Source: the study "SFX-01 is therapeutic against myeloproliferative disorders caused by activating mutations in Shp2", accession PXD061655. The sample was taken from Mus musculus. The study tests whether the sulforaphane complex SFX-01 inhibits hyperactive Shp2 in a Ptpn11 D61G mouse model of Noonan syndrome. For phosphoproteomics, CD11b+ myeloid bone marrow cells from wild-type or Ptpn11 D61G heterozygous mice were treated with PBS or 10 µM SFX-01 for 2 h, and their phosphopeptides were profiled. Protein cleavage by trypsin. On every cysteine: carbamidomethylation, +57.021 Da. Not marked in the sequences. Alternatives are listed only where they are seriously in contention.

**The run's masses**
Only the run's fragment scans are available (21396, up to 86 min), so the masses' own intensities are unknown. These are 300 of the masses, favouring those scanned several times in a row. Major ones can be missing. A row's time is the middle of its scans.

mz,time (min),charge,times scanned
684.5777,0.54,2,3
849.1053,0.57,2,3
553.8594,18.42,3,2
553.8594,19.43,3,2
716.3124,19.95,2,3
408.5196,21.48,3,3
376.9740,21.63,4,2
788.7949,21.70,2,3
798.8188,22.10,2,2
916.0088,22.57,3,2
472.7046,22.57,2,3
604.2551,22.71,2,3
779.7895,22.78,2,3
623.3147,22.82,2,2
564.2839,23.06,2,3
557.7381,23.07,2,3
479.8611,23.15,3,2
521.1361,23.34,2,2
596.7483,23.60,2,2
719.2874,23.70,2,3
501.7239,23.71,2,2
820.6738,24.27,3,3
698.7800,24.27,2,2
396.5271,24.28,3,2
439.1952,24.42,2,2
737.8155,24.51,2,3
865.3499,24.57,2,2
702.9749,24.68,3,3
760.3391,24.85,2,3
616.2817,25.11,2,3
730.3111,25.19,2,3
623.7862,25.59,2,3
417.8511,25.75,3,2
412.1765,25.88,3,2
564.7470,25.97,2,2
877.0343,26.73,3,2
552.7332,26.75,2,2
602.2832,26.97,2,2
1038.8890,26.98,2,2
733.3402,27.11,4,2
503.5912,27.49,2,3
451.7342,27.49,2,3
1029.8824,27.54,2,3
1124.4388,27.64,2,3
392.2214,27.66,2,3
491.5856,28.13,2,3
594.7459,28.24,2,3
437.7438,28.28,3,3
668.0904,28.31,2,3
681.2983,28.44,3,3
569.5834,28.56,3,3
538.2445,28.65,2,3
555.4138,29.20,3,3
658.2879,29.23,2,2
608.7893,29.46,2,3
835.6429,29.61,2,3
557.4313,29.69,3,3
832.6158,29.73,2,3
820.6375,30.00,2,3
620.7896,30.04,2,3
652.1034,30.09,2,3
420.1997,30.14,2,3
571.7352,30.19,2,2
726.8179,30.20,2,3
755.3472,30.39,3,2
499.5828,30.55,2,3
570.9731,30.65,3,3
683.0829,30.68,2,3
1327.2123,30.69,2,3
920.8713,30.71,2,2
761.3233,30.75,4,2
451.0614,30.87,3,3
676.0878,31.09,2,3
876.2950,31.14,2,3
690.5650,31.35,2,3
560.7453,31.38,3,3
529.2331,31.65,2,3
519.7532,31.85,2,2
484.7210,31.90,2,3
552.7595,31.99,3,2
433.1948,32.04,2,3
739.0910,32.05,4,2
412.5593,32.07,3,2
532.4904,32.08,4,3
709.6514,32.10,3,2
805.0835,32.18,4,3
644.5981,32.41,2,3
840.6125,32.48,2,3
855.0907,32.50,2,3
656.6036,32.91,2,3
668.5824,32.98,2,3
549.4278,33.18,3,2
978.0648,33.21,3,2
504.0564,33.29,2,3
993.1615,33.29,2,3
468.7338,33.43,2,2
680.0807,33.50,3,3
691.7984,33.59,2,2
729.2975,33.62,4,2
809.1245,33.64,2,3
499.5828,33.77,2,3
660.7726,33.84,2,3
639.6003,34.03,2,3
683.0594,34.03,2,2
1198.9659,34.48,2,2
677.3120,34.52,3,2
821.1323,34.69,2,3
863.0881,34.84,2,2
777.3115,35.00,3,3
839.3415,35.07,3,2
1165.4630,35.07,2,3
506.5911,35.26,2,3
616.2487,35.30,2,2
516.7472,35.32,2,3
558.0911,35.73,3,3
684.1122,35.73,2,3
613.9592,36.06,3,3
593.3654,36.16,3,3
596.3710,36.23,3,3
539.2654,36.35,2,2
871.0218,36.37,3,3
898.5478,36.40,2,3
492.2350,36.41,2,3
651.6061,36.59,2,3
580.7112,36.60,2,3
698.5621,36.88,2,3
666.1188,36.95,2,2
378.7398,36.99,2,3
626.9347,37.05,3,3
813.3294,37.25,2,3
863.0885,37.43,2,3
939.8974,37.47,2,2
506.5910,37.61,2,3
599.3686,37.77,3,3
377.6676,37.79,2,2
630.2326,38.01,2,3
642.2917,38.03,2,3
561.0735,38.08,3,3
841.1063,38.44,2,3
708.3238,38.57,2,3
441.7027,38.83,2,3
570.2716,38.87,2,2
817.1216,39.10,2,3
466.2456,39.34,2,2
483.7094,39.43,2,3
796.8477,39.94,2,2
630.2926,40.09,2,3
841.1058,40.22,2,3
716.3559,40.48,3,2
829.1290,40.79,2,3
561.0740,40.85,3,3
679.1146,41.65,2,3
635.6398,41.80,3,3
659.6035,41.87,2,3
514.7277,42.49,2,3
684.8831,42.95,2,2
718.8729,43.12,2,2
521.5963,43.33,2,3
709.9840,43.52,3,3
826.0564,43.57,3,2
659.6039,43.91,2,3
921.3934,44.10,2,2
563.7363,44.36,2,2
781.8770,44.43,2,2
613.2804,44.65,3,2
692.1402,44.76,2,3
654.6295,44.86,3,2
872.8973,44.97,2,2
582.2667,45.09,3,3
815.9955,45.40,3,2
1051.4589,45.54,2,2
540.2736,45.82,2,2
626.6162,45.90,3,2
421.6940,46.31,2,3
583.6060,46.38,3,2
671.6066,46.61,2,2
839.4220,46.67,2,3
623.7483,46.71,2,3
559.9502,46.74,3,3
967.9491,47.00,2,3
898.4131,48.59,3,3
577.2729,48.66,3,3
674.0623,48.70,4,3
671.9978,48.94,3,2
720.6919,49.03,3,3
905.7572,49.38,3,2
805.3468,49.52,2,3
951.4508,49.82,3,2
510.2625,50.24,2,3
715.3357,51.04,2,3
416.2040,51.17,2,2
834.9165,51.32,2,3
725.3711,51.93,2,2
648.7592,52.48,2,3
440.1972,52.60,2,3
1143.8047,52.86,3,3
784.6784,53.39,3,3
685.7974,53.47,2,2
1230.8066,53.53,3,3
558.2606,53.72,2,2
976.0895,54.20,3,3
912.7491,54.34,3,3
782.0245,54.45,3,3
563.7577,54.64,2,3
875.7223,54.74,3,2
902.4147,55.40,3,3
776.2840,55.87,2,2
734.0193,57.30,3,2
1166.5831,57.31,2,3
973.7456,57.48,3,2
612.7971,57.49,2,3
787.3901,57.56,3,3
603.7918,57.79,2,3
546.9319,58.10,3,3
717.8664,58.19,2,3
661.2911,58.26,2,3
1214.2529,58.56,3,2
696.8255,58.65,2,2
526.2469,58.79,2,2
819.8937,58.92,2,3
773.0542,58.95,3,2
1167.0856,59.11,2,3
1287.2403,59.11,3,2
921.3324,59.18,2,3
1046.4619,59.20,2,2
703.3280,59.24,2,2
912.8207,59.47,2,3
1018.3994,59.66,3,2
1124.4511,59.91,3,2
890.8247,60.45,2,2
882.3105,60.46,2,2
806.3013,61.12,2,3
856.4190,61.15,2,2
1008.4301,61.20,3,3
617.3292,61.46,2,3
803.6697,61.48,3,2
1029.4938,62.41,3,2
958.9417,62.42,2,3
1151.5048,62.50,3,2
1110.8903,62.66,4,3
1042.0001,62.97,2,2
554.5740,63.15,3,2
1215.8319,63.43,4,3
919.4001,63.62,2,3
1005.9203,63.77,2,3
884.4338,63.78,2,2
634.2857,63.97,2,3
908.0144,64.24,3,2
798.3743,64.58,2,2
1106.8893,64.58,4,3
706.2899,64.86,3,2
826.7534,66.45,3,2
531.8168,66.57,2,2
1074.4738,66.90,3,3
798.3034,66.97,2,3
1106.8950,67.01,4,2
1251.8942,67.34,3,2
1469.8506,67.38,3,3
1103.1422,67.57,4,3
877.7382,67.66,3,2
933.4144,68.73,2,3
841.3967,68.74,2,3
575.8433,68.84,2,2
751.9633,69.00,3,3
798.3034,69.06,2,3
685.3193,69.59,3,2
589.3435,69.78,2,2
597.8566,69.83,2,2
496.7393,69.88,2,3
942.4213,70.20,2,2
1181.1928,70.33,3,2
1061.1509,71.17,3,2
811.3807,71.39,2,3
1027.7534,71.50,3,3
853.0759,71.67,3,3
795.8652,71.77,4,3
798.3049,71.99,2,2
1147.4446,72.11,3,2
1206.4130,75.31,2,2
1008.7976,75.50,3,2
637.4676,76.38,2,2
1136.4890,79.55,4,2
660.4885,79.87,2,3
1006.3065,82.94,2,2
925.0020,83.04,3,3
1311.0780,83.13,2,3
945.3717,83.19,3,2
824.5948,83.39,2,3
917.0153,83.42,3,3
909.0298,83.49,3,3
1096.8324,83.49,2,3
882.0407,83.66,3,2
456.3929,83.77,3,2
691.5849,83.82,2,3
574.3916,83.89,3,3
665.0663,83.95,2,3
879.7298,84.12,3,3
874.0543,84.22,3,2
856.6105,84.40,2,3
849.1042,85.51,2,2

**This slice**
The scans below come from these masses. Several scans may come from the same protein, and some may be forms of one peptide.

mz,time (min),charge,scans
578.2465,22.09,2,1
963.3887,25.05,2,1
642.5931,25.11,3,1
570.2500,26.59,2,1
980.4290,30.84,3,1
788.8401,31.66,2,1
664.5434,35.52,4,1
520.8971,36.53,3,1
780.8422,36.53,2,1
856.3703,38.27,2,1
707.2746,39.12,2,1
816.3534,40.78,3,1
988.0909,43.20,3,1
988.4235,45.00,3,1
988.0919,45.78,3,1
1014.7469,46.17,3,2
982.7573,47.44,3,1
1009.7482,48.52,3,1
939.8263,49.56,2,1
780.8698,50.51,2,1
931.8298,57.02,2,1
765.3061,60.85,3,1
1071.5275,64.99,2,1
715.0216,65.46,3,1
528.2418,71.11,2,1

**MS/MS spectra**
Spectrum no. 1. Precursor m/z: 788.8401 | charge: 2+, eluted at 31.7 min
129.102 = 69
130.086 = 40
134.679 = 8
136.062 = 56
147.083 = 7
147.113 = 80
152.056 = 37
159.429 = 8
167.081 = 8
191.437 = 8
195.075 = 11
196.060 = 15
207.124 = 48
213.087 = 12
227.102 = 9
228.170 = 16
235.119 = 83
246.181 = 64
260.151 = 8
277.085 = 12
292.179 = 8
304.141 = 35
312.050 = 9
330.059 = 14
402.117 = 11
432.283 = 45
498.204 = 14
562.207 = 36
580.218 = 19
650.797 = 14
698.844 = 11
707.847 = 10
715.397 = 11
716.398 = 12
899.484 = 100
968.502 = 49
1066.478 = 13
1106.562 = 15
Assignments: 147.113 y1 +K | 246.181 y2 +V | 432.283 y4 +SV | 715.397 y7 +GPE | 899.484 y9 +PS | 1066.478 y10 +S[Phospho] | 650.797 y12(2+) +PH | 277.085 b2 +EM[Oxidation] | 129.102 y1-H2O | 130.086 y1-NH3 | 228.170 y2-H2O | 968.502 y10-H3PO4 | 213.087 b2-CH4SO | 580.218 b5-H3PO4 | 207.124 int. PH-CO | 227.102 int. PE | 235.119 int. PH | 402.117 int. PHS[Phospho]
ID: EM[Oxidation]PHS[Phospho]PSGPESVVK
P(correct): 99%

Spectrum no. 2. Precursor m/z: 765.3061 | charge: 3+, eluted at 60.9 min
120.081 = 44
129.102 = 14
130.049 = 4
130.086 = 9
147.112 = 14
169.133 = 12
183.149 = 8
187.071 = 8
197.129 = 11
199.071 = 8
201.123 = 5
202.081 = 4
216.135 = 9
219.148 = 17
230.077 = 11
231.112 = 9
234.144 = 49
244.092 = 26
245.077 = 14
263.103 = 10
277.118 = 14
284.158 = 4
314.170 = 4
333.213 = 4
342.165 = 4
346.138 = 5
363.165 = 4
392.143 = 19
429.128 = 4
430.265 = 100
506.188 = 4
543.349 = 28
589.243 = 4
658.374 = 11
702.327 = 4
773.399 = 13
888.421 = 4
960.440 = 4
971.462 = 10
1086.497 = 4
Assignments: 147.112 y1 +K | 234.144 y2 +S | 333.213 y3 +V | 430.265 y4 +P | 543.349 y5 +L | 658.374 y6 +D | 773.399 y7 +D | 888.421 y8 +D | 244.092 b3 +GGE | 506.188 b5 +FD | 129.102 y1-H2O | 130.086 y1-NH3 | 216.135 y2-H2O | 971.462 y9-H3PO4 | 1086.497 y10-H3PO4 | 169.133 int. PV-CO | 187.071 int. GE | 197.129 int. PV | 202.081 int. ND-CO | 230.077 int. ND | 245.077 int. DE | 263.103 int. FD | 277.118 int. EF | 284.158 int. PVS | 392.143 int. EFD | 120.081 imm(F)
ID: GGEFDEFVNDDT[Phospho]DDDLPVSK
P(correct): 99%

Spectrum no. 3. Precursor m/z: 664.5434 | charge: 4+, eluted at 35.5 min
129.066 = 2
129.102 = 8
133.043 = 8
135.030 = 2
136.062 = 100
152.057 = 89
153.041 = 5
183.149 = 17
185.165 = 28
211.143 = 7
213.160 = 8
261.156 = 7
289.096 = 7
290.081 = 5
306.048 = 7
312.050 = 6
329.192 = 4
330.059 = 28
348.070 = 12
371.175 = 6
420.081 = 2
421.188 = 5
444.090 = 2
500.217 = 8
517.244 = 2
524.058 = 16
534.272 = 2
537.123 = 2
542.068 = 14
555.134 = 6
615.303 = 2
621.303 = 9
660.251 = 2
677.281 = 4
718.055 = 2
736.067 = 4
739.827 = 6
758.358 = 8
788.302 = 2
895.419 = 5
Assignments: 261.156 y3 +GGK | 421.188 y4 +C | 534.272 y5 +L | 621.303 y6 +S | 758.358 y7 +H | 895.419 y8 +H | 213.160 b2 +VL | 129.102 y1-H2O | 517.244 y5-NH3 | 371.175 y7-NH3(2+) | 739.827 y13-NH3(2+) | 185.165 a2 | 133.043 imm(C(cam))
ID: VLPLCECQCQEQSQHHSLCGGK
P(correct): 90%

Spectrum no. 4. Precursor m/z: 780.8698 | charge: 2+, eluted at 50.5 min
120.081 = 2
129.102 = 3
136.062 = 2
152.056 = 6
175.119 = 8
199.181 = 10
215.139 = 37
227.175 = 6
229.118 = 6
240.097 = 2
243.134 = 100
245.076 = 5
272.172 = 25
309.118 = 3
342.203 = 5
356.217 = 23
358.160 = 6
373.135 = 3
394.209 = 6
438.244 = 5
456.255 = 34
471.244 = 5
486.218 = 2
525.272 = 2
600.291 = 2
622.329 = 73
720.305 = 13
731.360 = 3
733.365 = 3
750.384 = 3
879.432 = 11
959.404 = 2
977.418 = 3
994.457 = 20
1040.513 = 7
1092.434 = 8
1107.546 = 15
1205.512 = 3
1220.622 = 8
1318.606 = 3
Assignments: 175.119 y1 +R | 272.172 y2 +P | 456.255 y4 +PS | 720.305 y6 +PS[Phospho] | 977.418 y8 +EQ | 1092.434 y9 +D | 1205.512 y10 +L | 1318.606 y11 +I | 243.134 b2 +IE | 356.217 b3 +I | 438.244 y4-H2O | 525.272 y5-H3PO4 | 622.329 y6-H3PO4 | 750.384 y7-H3PO4 | 879.432 y8-H3PO4 | 959.404 y8-H2O | 994.457 y9-H3PO4 | 1107.546 y10-H3PO4 | 1220.622 y11-H3PO4 | 215.139 a2 | 199.181 int. IL-CO | 227.175 int. IL | 229.118 int. LD | 245.076 int. DE | 342.203 int. ILD | 358.160 int. LDE | 373.135 int. DEQ | 471.244 int. EILD | 486.218 int. LDEQ
ID: IEILDEQPS[Phospho]PSPR
P(correct): 90%
Other candidates: IEILDEQPSPS[Phospho]PR (prob. 10%)
The peaks do not settle the modification site.

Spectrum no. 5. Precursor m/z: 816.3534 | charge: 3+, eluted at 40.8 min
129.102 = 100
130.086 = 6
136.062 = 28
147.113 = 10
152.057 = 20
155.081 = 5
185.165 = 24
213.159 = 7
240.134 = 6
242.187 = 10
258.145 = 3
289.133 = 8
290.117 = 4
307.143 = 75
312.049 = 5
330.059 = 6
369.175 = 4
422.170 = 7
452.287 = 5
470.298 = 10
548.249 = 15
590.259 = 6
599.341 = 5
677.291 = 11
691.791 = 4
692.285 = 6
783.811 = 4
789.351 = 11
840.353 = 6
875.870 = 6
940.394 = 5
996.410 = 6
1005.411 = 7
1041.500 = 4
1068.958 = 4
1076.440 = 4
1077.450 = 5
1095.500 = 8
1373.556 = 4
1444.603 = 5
Assignments: 147.113 y1 +K | 307.143 y2 +C | 422.170 y3 +D | 590.259 y5 +PA | 677.291 y6 +S | 1095.500 y9 +FRD | 548.249 y9(2+) | 691.791 y12(2+) +GDD | 213.159 b2 +VL | 470.298 b4 +KE | 599.341 b5 +E | 129.102 y1-H2O | 130.086 y1-NH3 | 289.133 y2-H2O | 290.117 y2-NH3 | 783.811 y14-H3PO4(2+) | 840.353 y15-H3PO4(2+) | 875.870 y16-H3PO4(2+) | 940.394 y17-H3PO4(2+) | 1068.958 y19-H3PO4(2+) | 452.287 b4-H2O | 185.165 a2 | 240.134 int. KE-H2O | 242.187 int. LK | 258.145 int. KE
ID: VLKEEALS[Phospho]DGDDFRDSPADCK
P(correct): 99%

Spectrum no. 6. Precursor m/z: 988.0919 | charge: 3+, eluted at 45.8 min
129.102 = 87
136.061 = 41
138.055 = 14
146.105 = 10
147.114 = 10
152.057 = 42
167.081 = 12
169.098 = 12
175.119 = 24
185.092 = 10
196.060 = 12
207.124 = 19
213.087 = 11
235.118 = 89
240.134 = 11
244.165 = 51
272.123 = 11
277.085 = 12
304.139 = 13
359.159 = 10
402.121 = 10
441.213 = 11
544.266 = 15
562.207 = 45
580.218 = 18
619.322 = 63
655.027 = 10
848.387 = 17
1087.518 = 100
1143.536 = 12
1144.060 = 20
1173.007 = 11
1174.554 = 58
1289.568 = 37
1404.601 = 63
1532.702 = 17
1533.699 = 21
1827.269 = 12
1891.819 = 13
Assignments: 175.119 y1 +R | 619.322 y5 | 848.387 y7 +ND | 1087.518 y10 +PAA | 544.266 y10(2+) | 1174.554 y11 +S | 1289.568 y12 +D | 1404.601 y13 +D | 1532.702 y14 +K | 277.085 b2 +EM[Oxidation] | 359.159 y6-NH3(2+) | 213.087 b2-CH4SO | 580.218 b5-H3PO4 | 167.081 int. PS-H2O | 169.098 int. PA | 185.092 int. PS | 207.124 int. PH-CO | 235.118 int. PH | 240.134 int. PAA | 1533.699 y14 13C
ID: EM[Oxidation]PHS[Phospho]PSGPESVVKDDSPAANDLEMAR
P(correct): 70%
Other candidates: EM[Oxidation]PHSPSGPES[Phospho]VVKDDSPAANDLEMAR (prob. 10%); EM[Oxidation]PHSPS[Phospho]GPESVVKDDSPAANDLEMAR (prob. 10%)
The peaks do not settle the modification site.

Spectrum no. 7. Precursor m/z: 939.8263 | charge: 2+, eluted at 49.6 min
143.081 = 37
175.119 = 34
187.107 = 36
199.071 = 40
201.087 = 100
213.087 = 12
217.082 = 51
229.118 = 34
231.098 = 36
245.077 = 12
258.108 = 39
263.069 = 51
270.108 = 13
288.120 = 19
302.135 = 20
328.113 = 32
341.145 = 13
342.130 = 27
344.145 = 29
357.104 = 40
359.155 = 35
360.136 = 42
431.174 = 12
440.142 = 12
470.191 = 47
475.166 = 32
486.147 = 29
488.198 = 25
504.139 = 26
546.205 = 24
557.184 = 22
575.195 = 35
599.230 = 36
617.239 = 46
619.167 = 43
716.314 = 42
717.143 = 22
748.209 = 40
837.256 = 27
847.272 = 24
Assignments: 143.081 b2 +AA | 258.108 b3 +D | 359.155 b4 +T | 488.198 b5 +E | 617.239 b6 +E | 716.314 b7 +V | 201.087 y2-H2O | 575.195 y6-H3PO4 | 837.256 y8-H3PO4 | 341.145 b4-H2O | 470.191 b5-H2O | 599.230 b6-H2O | 270.108 int. ADT-H2O | 288.120 int. ADT | 344.145 int. EVD | 475.166 int. DTEE
ID: AADTEEVDIDM[Oxidation]DS[Phospho]GDEA
P(correct): 99%

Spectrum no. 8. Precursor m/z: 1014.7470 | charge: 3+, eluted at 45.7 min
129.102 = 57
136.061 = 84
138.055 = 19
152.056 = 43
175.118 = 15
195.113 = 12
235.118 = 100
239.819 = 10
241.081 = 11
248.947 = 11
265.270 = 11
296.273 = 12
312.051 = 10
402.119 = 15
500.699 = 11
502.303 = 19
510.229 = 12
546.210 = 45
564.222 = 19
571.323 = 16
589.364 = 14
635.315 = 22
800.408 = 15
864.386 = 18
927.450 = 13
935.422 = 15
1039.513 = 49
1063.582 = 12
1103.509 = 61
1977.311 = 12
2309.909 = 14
Assignments: 175.118 y1 +R | 635.315 y5 | 864.386 y7 +ND | 935.422 y8 +A | 1103.509 y10 +PA | 1039.513 y10-CH4SO | 564.222 b5-H3PO4 | 402.119 int. PHS[Phospho]
ID: EMPHS[Phospho]PSGPESVVKDDS[Phospho]PAANDLEM[Oxidation]AR
P(correct): 35%
Other candidates: EMPHS[Phospho]PS[Phospho]GPESVVKDDSPAANDLEM[Oxidation]AR (prob. 5%); EMPHS[Phospho]PSGPES[Phospho]VVKDDSPAANDLEM[Oxidation]AR (prob. 5%)
The peaks do not settle the modification site.

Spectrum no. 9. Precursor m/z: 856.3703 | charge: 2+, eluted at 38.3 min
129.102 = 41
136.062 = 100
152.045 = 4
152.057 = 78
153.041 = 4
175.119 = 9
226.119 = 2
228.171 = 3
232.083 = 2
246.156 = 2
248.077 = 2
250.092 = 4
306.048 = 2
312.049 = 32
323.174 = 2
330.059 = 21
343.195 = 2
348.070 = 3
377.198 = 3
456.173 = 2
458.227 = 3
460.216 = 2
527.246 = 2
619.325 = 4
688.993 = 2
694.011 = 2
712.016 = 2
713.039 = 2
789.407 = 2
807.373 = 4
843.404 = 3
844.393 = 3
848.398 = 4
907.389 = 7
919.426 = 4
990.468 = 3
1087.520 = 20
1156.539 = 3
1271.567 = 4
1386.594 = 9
Assignments: 175.119 y1 +R | 246.156 y2 +A | 377.198 y3 +M | 619.325 y5 +LE | 848.398 y7 +ND | 919.426 y8 +A | 460.216 y8(2+) | 990.468 y9 +A | 1087.520 y10 +P | 228.171 b2 +VK | 343.195 b3 +D | 458.227 b4 +D | 1156.539 y11-H3PO4 | 1271.567 y12-H3PO4 | 1386.594 y13-H3PO4 | 527.246 b5-H3PO4 | 807.373 prec-H3PO4(2+)
ID: VKDDS[Phospho]PAANDLEMAR
P(correct): 99%

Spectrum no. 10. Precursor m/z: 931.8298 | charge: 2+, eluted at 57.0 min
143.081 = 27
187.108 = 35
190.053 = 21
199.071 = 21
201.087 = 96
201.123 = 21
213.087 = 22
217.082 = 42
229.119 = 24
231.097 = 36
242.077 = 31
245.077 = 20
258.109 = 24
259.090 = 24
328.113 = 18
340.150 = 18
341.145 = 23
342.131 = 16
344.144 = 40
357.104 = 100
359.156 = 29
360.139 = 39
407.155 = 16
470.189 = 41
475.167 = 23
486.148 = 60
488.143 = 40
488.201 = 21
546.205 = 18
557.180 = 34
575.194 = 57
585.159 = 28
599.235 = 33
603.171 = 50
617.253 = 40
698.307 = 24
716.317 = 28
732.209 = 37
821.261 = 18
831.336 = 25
Compared with scan 7, the neutral mass is about 15.99 Da lighter. Shared peaks include that scan's b2, b3, b4, b5, b6 and b7.
Assignments: 143.081 b2 +AA | 258.109 b3 +D | 359.156 b4 +T | 488.201 b5 +E | 617.253 b6 +E | 716.317 b7 +V | 831.336 b8 +D | 201.087 y2-H2O | 575.194 y6-H3PO4 | 821.261 y8-H3PO4 | 341.145 b4-H2O | 470.189 b5-H2O | 599.235 b6-H2O | 698.307 b7-H2O | 342.131 int. TEE-H2O | 344.144 int. EVD | 360.139 int. TEE | 475.167 int. DTEE
ID: AADTEEVDIDMDS[Phospho]GDEA
P(correct): 99%

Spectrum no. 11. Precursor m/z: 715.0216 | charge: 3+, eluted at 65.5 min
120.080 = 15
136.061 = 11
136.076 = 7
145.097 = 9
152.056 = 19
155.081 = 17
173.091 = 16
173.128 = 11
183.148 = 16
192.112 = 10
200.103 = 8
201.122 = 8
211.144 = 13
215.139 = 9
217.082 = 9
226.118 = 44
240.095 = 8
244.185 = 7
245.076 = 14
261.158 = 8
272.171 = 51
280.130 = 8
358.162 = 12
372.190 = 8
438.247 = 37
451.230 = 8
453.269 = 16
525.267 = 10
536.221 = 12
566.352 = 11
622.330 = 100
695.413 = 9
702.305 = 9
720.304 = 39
Assignments: 272.171 y2 +PR | 536.221 y4 +PS[Phospho] | 720.304 y6 +PS | 173.091 b2 +AT | 372.190 b4 +AQ | 695.413 b7 +PII | 438.247 y4-H3PO4 | 622.330 y6-H3PO4 | 155.081 b2-H2O | 226.118 b3-H2O | 451.230 b5-H2O | 145.097 a2 | 183.148 int. PI-CO | 200.103 int. AQ | 211.144 int. PI | 217.082 int. DE-CO | 245.076 int. DE | 358.162 int. LDE | 453.269 int. PIIE | 566.352 int. PIIEI
ID: ATAQPIIEILDEQPSPS[Phospho]PR with an M+1 precursor
P(correct): 90%

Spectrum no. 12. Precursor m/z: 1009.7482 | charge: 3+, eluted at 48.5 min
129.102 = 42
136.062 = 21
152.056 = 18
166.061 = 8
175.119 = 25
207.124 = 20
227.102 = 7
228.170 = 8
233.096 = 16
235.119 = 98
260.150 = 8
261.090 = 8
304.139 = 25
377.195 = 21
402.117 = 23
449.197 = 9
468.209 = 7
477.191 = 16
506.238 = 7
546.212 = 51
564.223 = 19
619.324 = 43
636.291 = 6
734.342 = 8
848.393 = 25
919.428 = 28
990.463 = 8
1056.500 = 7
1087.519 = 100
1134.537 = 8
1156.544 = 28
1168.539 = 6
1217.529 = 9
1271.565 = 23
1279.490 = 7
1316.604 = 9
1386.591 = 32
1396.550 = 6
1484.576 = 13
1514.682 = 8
Assignments: 175.119 y1 +R | 377.195 y3 +MA | 506.238 y4 +E | 619.324 y5 +L | 734.342 y6 +D | 848.393 y7 +N | 919.428 y8 +A | 990.463 y9 +A | 1087.519 y10 +P | 1484.576 y13 +DDS[Phospho] | 261.090 b2 +EM | 1156.544 y11-H3PO4 | 1271.565 y12-H3PO4 | 636.291 y12-H3PO4(2+) | 1386.591 y13-H3PO4 | 1514.682 y14-H3PO4 | 477.191 b4-H2O | 564.223 b5-H3PO4 | 1217.529 b12-H3PO4 | 1316.604 b13-H3PO4 | 1396.550 b13-H2O | 233.096 a2 | 207.124 int. PH-CO | 227.102 int. PE | 228.170 int. VK | 235.119 int. PH | 402.117 int. PHS[Phospho] | 468.209 int. PSGPE
ID: EMPHS[Phospho]PSGPESVVKDDS[Phospho]PAANDLEMAR with an M+1 precursor
P(correct): 80%
Other candidates: EMPHSPS[Phospho]GPESVVKDDS[Phospho]PAANDLEMAR with an M+1 precursor (prob. 10%); EMPHSPSGPES[Phospho]VVKDDS[Phospho]PAANDLEMAR with an M+1 precursor (prob. 10%)
The peaks do not settle the modification site.

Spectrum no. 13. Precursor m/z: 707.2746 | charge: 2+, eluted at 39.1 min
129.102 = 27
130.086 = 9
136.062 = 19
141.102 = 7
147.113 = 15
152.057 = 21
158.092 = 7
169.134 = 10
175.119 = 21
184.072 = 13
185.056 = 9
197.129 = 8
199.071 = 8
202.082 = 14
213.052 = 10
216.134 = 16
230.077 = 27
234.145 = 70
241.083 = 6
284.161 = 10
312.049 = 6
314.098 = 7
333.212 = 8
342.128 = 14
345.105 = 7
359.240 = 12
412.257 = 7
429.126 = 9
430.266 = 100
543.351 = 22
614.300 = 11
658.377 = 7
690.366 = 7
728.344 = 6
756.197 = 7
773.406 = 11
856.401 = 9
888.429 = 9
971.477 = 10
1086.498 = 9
Relative to scan 2, the neutral mass is about 880.36 Da lighter. The peaks in common include that scan's y1, y2, y3, y4, y5, y6, y7 and y8.
Assignments: 147.113 y1 +K | 234.145 y2 +S | 333.212 y3 +V | 430.266 y4 +P | 543.351 y5 +L | 658.377 y6 +D | 773.406 y7 +D | 888.429 y8 +D | 230.077 b2 +ND | 345.105 b3 +D | 129.102 y1-H2O | 130.086 y1-NH3 | 216.134 y2-H2O | 412.257 y4-H2O | 971.477 y9-H3PO4 | 1086.498 y10-H3PO4 | 213.052 b2-NH3 | 202.082 a2 | 169.134 int. PV-CO | 197.129 int. PV | 284.161 int. PVS
ID: NDDT[Phospho]DDDLPVSK
P(correct): 99%

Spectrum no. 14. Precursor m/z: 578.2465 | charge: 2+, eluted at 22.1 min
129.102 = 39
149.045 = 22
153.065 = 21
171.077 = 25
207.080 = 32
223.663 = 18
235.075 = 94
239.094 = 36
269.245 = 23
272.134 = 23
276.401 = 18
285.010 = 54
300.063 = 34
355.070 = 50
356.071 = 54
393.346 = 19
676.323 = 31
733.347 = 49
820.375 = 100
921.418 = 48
Assignments: 676.323 y5 | 733.347 y6 +G | 820.375 y7 +S | 921.418 y8 +T | 235.075 b2 +M[Oxidation]S | 272.134 y2-NH3 | 171.077 b2-CH4SO | 207.080 a2
ID: M[Oxidation]STSGCLNNR
P(correct): 90%

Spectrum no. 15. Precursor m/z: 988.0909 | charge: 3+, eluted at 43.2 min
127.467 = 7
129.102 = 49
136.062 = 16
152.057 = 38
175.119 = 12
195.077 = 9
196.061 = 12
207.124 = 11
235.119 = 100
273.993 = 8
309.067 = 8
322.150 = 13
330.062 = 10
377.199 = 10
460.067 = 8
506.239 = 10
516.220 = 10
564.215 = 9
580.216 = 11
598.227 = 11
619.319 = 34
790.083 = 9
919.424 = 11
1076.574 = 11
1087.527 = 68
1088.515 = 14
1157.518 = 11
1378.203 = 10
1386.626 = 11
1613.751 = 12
Compared with scan 9, the neutral mass is about 1250.52 Da heavier. The peaks in common include that scan's y1, y3, y5, y8 and y10.
Assignments: 175.119 y1 +R | 377.199 y3 +MA | 506.239 y4 +E | 619.319 y5 +L | 919.424 y8 +AND | 1087.527 y10 +PA | 598.227 b5 | 1613.751 y15-H3PO4 | 580.216 b5-H2O | 322.150 int. PHS
ID: EM[Oxidation]PHSPSGPESVVKDDS[Phospho]PAANDLEMAR
P(correct): 70%
Other candidates: EM[Oxidation]PHSPSGPES[Phospho]VVKDDSPAANDLEMAR (prob. 5%); EM[Oxidation]PHSPS[Phospho]GPESVVKDDSPAANDLEMAR (prob. 5%)
The peaks do not settle the modification site.

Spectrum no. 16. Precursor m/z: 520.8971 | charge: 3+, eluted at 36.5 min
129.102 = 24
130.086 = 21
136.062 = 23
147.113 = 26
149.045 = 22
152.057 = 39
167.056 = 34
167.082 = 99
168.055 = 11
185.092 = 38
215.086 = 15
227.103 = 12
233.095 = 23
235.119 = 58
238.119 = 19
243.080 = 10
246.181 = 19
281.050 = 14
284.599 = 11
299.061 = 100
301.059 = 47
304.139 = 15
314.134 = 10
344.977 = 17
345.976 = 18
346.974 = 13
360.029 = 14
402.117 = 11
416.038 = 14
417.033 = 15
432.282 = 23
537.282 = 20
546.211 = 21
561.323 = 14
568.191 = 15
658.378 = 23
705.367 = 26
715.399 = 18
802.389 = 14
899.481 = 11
Compared with scan 1, the neutral mass is about 16.00 Da lighter. Shared peaks include that scan's y1, y2, y4, y7 and y9.
Assignments: 147.113 y1 +K | 246.181 y2 +V | 432.282 y4 +SV | 561.323 y5 +E | 658.378 y6 +P | 715.399 y7 +G | 899.481 y9 +PS | 129.102 y1-H2O | 130.086 y1-NH3 | 243.080 b2-H2O | 233.095 a2
ID: EMPHS[Phospho]PSGPESVVK
P(correct): 98%

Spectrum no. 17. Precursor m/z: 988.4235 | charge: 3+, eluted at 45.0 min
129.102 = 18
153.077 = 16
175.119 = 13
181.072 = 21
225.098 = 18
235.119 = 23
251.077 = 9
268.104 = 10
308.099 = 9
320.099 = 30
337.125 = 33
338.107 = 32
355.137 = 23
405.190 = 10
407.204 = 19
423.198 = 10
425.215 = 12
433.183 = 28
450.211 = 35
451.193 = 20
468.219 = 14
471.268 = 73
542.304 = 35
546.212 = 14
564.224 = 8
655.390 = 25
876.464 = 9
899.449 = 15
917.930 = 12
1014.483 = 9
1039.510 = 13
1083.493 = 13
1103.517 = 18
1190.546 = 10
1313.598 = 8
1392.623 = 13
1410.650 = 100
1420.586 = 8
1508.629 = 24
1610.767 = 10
Assignments: 175.119 y1 +R | 468.219 y8(2+) | 1103.517 y10 +PA | 1190.546 y11 +S | 1420.586 y13 +DD | 1039.510 y10-CH4SO | 564.224 b5-H3PO4
ID: EMPHS[Phospho]PSGPESVVKDDSPAANDLEM[Oxidation]AR with an M+1 precursor
P(correct): 50%
Other candidates: EMPHSPS[Phospho]GPESVVKDDSPAANDLEM[Oxidation]AR with an M+1 precursor (prob. 5%)
The peaks do not settle the modification site.

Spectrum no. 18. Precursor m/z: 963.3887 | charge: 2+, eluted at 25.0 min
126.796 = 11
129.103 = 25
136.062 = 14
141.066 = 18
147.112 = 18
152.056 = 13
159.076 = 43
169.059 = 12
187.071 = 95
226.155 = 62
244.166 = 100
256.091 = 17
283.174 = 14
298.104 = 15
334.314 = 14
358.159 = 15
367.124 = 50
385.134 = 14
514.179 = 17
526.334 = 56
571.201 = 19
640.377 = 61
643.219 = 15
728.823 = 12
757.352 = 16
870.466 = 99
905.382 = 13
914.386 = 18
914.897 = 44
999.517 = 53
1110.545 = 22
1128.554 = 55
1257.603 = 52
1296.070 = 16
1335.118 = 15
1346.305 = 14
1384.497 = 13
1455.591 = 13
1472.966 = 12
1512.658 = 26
Assignments: 147.112 y1 +K | 244.166 y2 +P | 526.334 y5 +GPK | 640.377 y6 +N | 870.466 y8 +TE | 999.517 y9 +E | 1128.554 y10 +E | 1257.603 y11 +E | 187.071 b2 +GE | 129.103 y1-H2O | 226.155 y2-H2O | 1110.545 y10-H2O | 169.059 b2-H2O | 298.104 b3-H2O | 571.201 b6-H3PO4 | 159.076 a2 | 283.174 int. GPK
ID: GEEGS[Phospho]EEEETENGPKPK
P(correct): 98%

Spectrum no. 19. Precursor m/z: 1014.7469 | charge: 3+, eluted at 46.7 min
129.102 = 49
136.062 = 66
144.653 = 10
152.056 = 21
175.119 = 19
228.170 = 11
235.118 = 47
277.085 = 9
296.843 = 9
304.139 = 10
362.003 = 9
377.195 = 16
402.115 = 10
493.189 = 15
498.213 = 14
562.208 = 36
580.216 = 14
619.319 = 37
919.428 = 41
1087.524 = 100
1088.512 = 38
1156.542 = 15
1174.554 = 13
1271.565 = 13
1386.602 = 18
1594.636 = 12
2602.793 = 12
Compared with scan 9, the neutral mass is about 1330.49 Da heavier. Shared peaks include scan 9's y1, y3, y5, y8 and y10.
Assignments: 175.119 y1 +R | 377.195 y3 +MA | 619.319 y5 +LE | 919.428 y8 +AND | 1087.524 y10 +PA | 277.085 b2 +EM[Oxidation] | 1156.542 y11-H3PO4 | 1271.565 y12-H3PO4 | 1386.602 y13-H3PO4 | 1594.636 y14-H2O | 493.189 b4-H2O | 580.216 b5-H3PO4 | 228.170 int. VK | 235.118 int. PH | 402.115 int. PHS[Phospho]
ID: EM[Oxidation]PHS[Phospho]PSGPESVVKDDS[Phospho]PAANDLEMAR
P(correct): 65%
Other candidates: EM[Oxidation]PHSPSGPES[Phospho]VVKDDS[Phospho]PAANDLEMAR (prob. 15%); EM[Oxidation]PHSPS[Phospho]GPESVVKDDS[Phospho]PAANDLEMAR (prob. 10%)
The peaks do not settle the modification site.

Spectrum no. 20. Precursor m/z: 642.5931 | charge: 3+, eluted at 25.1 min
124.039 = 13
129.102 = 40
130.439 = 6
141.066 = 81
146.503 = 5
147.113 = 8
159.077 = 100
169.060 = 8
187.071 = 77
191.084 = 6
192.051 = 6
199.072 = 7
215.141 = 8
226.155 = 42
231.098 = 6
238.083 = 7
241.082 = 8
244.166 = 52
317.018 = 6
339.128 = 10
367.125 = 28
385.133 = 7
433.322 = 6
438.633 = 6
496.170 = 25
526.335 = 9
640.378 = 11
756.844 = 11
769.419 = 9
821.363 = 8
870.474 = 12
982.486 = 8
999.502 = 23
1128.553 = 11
The same neutral mass as scan 18, in a different charge state and at about the same time. Shared peaks include scan 18's b2, y1, y2, y5, y6, y8, y9 and y10.
Assignments: 147.113 y1 +K | 244.166 y2 +P | 526.335 y5 +GPK | 640.378 y6 +N | 769.419 y7 +E | 870.474 y8 +T | 999.502 y9 +E | 1128.553 y10 +E | 187.071 b2 +GE | 129.102 y1-H2O | 226.155 y2-H2O | 982.486 y9-NH3 | 756.844 y14-H3PO4(2+) | 821.363 y15-H3PO4(2+) | 169.060 b2-H2O | 159.077 a2 | 231.098 int. ET
ID: GEEGS[Phospho]EEEETENGPKPK
P(correct): 99%

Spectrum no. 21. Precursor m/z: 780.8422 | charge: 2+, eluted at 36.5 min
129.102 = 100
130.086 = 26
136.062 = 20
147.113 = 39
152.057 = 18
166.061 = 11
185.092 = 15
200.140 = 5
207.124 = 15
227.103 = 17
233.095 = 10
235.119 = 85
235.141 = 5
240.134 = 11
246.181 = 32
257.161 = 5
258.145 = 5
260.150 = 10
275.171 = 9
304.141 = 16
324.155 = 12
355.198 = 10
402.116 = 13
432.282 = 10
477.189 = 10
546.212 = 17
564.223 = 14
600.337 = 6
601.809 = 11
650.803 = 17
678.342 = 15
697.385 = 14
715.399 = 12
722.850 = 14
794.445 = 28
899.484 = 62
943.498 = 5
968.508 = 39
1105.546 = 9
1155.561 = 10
The same neutral mass as scan 16, in a different charge state and at about the same time. The peaks in common include that scan's y1, y2, y4, y7 and y9.
Assignments: 147.113 y1 +K | 246.181 y2 +V | 432.282 y4 +SV | 715.399 y7 +GPE | 899.484 y9 +PS | 650.803 y12(2+) +PHS[Phospho] | 129.102 y1-H2O | 130.086 y1-NH3 | 697.385 y7-H2O | 968.508 y10-H3PO4 | 601.809 y12-H3PO4(2+) | 477.189 b4-H2O | 564.223 b5-H3PO4 | 233.095 a2 | 402.116 int. PHS[Phospho]
ID: EMPHS[Phospho]PSGPESVVK
P(correct): 99%

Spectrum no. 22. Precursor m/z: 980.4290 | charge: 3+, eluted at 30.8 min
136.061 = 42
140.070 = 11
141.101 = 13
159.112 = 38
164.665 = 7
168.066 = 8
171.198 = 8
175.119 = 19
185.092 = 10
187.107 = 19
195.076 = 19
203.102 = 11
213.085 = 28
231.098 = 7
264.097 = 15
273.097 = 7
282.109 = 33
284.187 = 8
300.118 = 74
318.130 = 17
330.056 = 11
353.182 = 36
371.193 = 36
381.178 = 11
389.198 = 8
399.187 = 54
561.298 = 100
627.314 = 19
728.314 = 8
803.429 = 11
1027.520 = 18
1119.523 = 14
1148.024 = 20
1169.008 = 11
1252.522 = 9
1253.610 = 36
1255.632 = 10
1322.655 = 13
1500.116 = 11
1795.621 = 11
Assignments: 175.119 y1 +R | 561.298 y5 | 803.429 y7 +NK | 1027.520 y9 +SH | 1253.610 y11 +PE | 627.314 y11(2+) | 231.098 b2 +ET | 318.130 b3 +S | 1322.655 y12-H3PO4 | 1119.523 y22-H3PO4(2+) | 1148.024 y23-H3PO4(2+) | 1252.522 y24-H2O(2+) | 213.085 b2-H2O | 300.118 b3-H2O | 399.187 b4-H2O | 203.102 a2 | 159.112 int. SV-CO | 187.107 int. SV
ID: ETSVEGPGGSSELSSNS[Phospho]PESHNKPTTSR with an M+1 precursor
P(correct): 70%
Other candidates: ETSVEGPGGSSELS[Phospho]SNSPESHNKPTTSR with an M+1 precursor (prob. 5%); ETSVEGPGGSSELSS[Phospho]NSPESHNKPTTSR with an M+1 precursor (prob. 5%)
The peaks do not settle the modification site.

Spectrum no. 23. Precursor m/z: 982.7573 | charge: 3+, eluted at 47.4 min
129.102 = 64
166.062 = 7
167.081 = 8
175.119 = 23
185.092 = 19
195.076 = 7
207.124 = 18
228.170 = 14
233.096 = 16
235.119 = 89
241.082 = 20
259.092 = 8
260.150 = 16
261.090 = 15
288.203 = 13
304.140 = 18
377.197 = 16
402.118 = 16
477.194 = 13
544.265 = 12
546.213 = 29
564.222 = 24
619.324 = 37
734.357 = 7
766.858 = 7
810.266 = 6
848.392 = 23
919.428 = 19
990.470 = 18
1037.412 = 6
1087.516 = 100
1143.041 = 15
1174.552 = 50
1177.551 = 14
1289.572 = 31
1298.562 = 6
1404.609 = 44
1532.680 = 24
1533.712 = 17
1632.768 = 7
Against scan 9, this peptide measures about 1234.52 Da heavier. Recurring here: scan 9's y1, y3, y5, y7, y8, y9 and y10.
Assignments: 175.119 y1 +R | 377.197 y3 +MA | 619.324 y5 +LE | 734.357 y6 +D | 848.392 y7 +N | 919.428 y8 +A | 990.470 y9 +A | 1087.516 y10 +P | 544.265 y10(2+) | 1174.552 y11 +S | 1289.572 y12 +D | 1404.609 y13 +D | 766.858 y14(2+) +K | 1143.041 y22(2+) | 261.090 b2 +EM | 1177.551 y23-H3PO4(2+) | 477.194 b4-H2O | 564.222 b5-H3PO4 | 233.096 a2 | 167.081 int. PS-H2O | 185.092 int. PS | 207.124 int. PH-CO | 228.170 int. VK | 235.119 int. PH | 402.118 int. PHS[Phospho]
ID: EMPHS[Phospho]PSGPESVVKDDSPAANDLEMAR
P(correct): 95%

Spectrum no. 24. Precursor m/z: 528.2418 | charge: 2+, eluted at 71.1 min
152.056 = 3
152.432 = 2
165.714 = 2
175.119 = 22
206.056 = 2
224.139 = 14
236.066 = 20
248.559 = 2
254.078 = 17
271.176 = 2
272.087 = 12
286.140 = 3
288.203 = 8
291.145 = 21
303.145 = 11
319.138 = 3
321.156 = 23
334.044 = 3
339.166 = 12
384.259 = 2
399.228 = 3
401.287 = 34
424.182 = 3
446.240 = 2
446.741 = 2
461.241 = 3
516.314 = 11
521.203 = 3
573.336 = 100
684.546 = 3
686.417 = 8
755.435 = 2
Assignments: 175.119 y1 +R | 288.203 y2 +I | 401.287 y3 +I | 516.314 y4 +D | 573.336 y5 +G | 271.176 y2-NH3 | 384.259 y3-NH3 | 286.140 int. LDG
ID: SS[Phospho]LDGDIIR
P(correct): 65%
Other candidates: S[Phospho]SLDGDIIR (prob. 25%); S[Phospho]SDLGDIIR (prob. 10%)

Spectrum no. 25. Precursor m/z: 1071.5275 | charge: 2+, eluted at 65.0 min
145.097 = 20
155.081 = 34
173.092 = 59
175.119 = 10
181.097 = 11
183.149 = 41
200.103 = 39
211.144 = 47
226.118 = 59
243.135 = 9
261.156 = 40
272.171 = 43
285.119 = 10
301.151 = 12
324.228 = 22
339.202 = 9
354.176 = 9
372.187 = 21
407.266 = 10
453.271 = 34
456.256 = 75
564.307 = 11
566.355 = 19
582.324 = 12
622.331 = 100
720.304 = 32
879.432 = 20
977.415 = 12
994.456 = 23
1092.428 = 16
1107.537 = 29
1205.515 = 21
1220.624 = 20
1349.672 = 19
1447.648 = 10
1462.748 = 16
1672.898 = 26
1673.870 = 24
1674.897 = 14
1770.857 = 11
Compared with scan 4, this peptide measures about 581.32 Da heavier. Shared peaks include scan 4's y1, y2, y4, y6, y8, y9 and y10.
Assignments: 175.119 y1 +R | 272.171 y2 +P | 456.256 y4 +PS | 720.304 y6 +PS[Phospho] | 977.415 y8 +EQ | 1092.428 y9 +D | 1205.515 y10 +L | 1447.648 y12 +EI | 1770.857 y15 +PII | 173.092 b2 +AT | 372.187 b4 +AQ | 582.324 b6 +PI | 622.331 y6-H3PO4 | 879.432 y8-H3PO4 | 994.456 y9-H3PO4 | 1107.537 y10-H3PO4 | 1220.624 y11-H3PO4 | 1349.672 y12-H3PO4 | 1462.748 y13-H3PO4 | 1672.898 y15-H3PO4 | 155.081 b2-H2O | 226.118 b3-H2O | 354.176 b4-H2O | 564.307 b6-H2O | 145.097 a2 | 183.149 int. PI-CO | 200.103 int. AQ | 211.144 int. PI | 243.135 int. IE | 301.151 int. TAQ | 324.228 int. PII | 339.202 int. QPI | 453.271 int. PIIE | 566.355 int. PIIEI
ID: ATAQPIIEILDEQPS[Phospho]PSPR
P(correct): 95%

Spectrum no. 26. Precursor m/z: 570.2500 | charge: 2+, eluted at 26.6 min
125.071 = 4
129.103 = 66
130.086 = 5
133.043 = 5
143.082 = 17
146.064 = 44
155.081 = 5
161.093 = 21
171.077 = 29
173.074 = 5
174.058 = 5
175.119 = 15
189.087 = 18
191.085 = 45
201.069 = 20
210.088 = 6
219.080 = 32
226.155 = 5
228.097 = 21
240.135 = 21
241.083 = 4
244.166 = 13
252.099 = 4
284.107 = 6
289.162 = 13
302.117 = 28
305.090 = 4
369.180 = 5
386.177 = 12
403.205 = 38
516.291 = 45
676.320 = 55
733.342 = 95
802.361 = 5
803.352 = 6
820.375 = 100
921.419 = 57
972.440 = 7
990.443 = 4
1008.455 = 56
Relative to scan 14, the neutral mass is about 15.99 Da lighter. The peaks in common include that scan's y5, y6, y7 and y8. Moved by the same mass: scan 14's b2 to 219.080.
Assignments: 175.119 y1 +R | 289.162 y2 +N | 403.205 y3 +N | 516.291 y4 +L | 676.320 y5 +C | 733.342 y6 +G | 820.375 y7 +S | 921.419 y8 +T | 1008.455 y9 +S | 219.080 b2 +MS | 386.177 y3-NH3 | 802.361 y7-H2O | 803.352 y7-NH3 | 990.443 y9-H2O | 201.069 b2-H2O | 302.117 b3-H2O | 191.085 a2 | 161.093 int. ST-CO | 171.077 int. ST-H2O | 189.087 int. ST | 305.090 int. SGC | 133.043 imm(C(cam))
ID: MSTSGCLNNR
P(correct): 99%

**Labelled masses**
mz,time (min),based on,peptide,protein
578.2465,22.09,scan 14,M[Oxidation]STSGCLNNR,Itgb2l
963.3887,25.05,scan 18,GEEGS[Phospho]EEEETENGPKPK,Ctr9
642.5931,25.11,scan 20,GEEGS[Phospho]EEEETENGPKPK,Ctr9
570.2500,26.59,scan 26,MSTSGCLNNR,Itgb2l
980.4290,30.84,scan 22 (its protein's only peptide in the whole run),ETSVEGPGGSSELSSNS[Phospho]PESHNKPTTSR with an M+1 precursor (uncertain),"Xpc, if the peptide is right (rests on one peptide)"
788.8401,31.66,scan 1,EM[Oxidation]PHS[Phospho]PSGPESVVK,Sp110
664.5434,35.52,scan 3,VLPLCECQCQEQSQHHSLCGGK,Itgb2l
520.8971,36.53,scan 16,EMPHS[Phospho]PSGPESVVK,Sp110
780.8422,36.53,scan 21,EMPHS[Phospho]PSGPESVVK,Sp110
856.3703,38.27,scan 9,VKDDS[Phospho]PAANDLEMAR,Sp110
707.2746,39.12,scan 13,NDDT[Phospho]DDDLPVSK,Ctr9
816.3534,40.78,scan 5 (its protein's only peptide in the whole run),VLKEEALS[Phospho]DGDDFRDSPADCK,Xpc (rests on one peptide)
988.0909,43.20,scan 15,EM[Oxidation]PHSPSGPESVVKDDS[Phospho]PAANDLEMAR (site uncertain),Sp110
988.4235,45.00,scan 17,EMPHS[Phospho]PSGPESVVKDDSPAANDLEM[Oxidation]AR with an M+1 precursor (only a guess),"Sp110, if the peptide is right"
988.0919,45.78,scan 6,EM[Oxidation]PHS[Phospho]PSGPESVVKDDSPAANDLEMAR (site uncertain),Sp110
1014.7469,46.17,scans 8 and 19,EM[Oxidation]PHS[Phospho]PSGPESVVKDDS[Phospho]PAANDLEMAR (site uncertain),Sp110
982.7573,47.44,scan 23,EMPHS[Phospho]PSGPESVVKDDSPAANDLEMAR,Sp110
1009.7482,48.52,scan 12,EMPHS[Phospho]PSGPESVVKDDS[Phospho]PAANDLEMAR with an M+1 precursor (site uncertain),Sp110
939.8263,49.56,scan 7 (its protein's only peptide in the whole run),AADTEEVDIDM[Oxidation]DS[Phospho]GDEA,Mbd2 (rests on one peptide)
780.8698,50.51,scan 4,IEILDEQPS[Phospho]PSPR (site uncertain),Sp110
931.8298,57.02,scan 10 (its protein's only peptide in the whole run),AADTEEVDIDMDS[Phospho]GDEA,Mbd2 (rests on one peptide)
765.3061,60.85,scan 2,GGEFDEFVNDDT[Phospho]DDDLPVSK,Ctr9
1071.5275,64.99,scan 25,ATAQPIIEILDEQPS[Phospho]PSPR,Sp110
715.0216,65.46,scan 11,ATAQPIIEILDEQPSPS[Phospho]PR with an M+1 precursor,Sp110
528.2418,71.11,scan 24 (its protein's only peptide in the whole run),SS[Phospho]LDGDIIR (site uncertain),Lnpep (rests on one peptide)

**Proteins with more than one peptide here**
- Scans 1, 4, 6, 9, 11, 12, 15, 16, 19, 21, 23 and 25: 5 peptides of Sp110 nuclear body protein (Sp110, Q8BVK9). These scans cover residues 161-179 and 210-236 of its 445 residues. Scans 8 and 17 may belong here too.
- Scans 2, 13, 18 and 20: 3 peptides of RNA polymerase-associated protein CTR9 homolog (Ctr9, Q62018). These scans cover residues 914-933 and 966-982 of its 1173 residues.
- Scans 3, 14 and 26: 2 peptides of Integrin beta-2-like protein (Itgb2l, Q3UV74). These scans cover residues 413-434 and 549-558 of its 738 residues.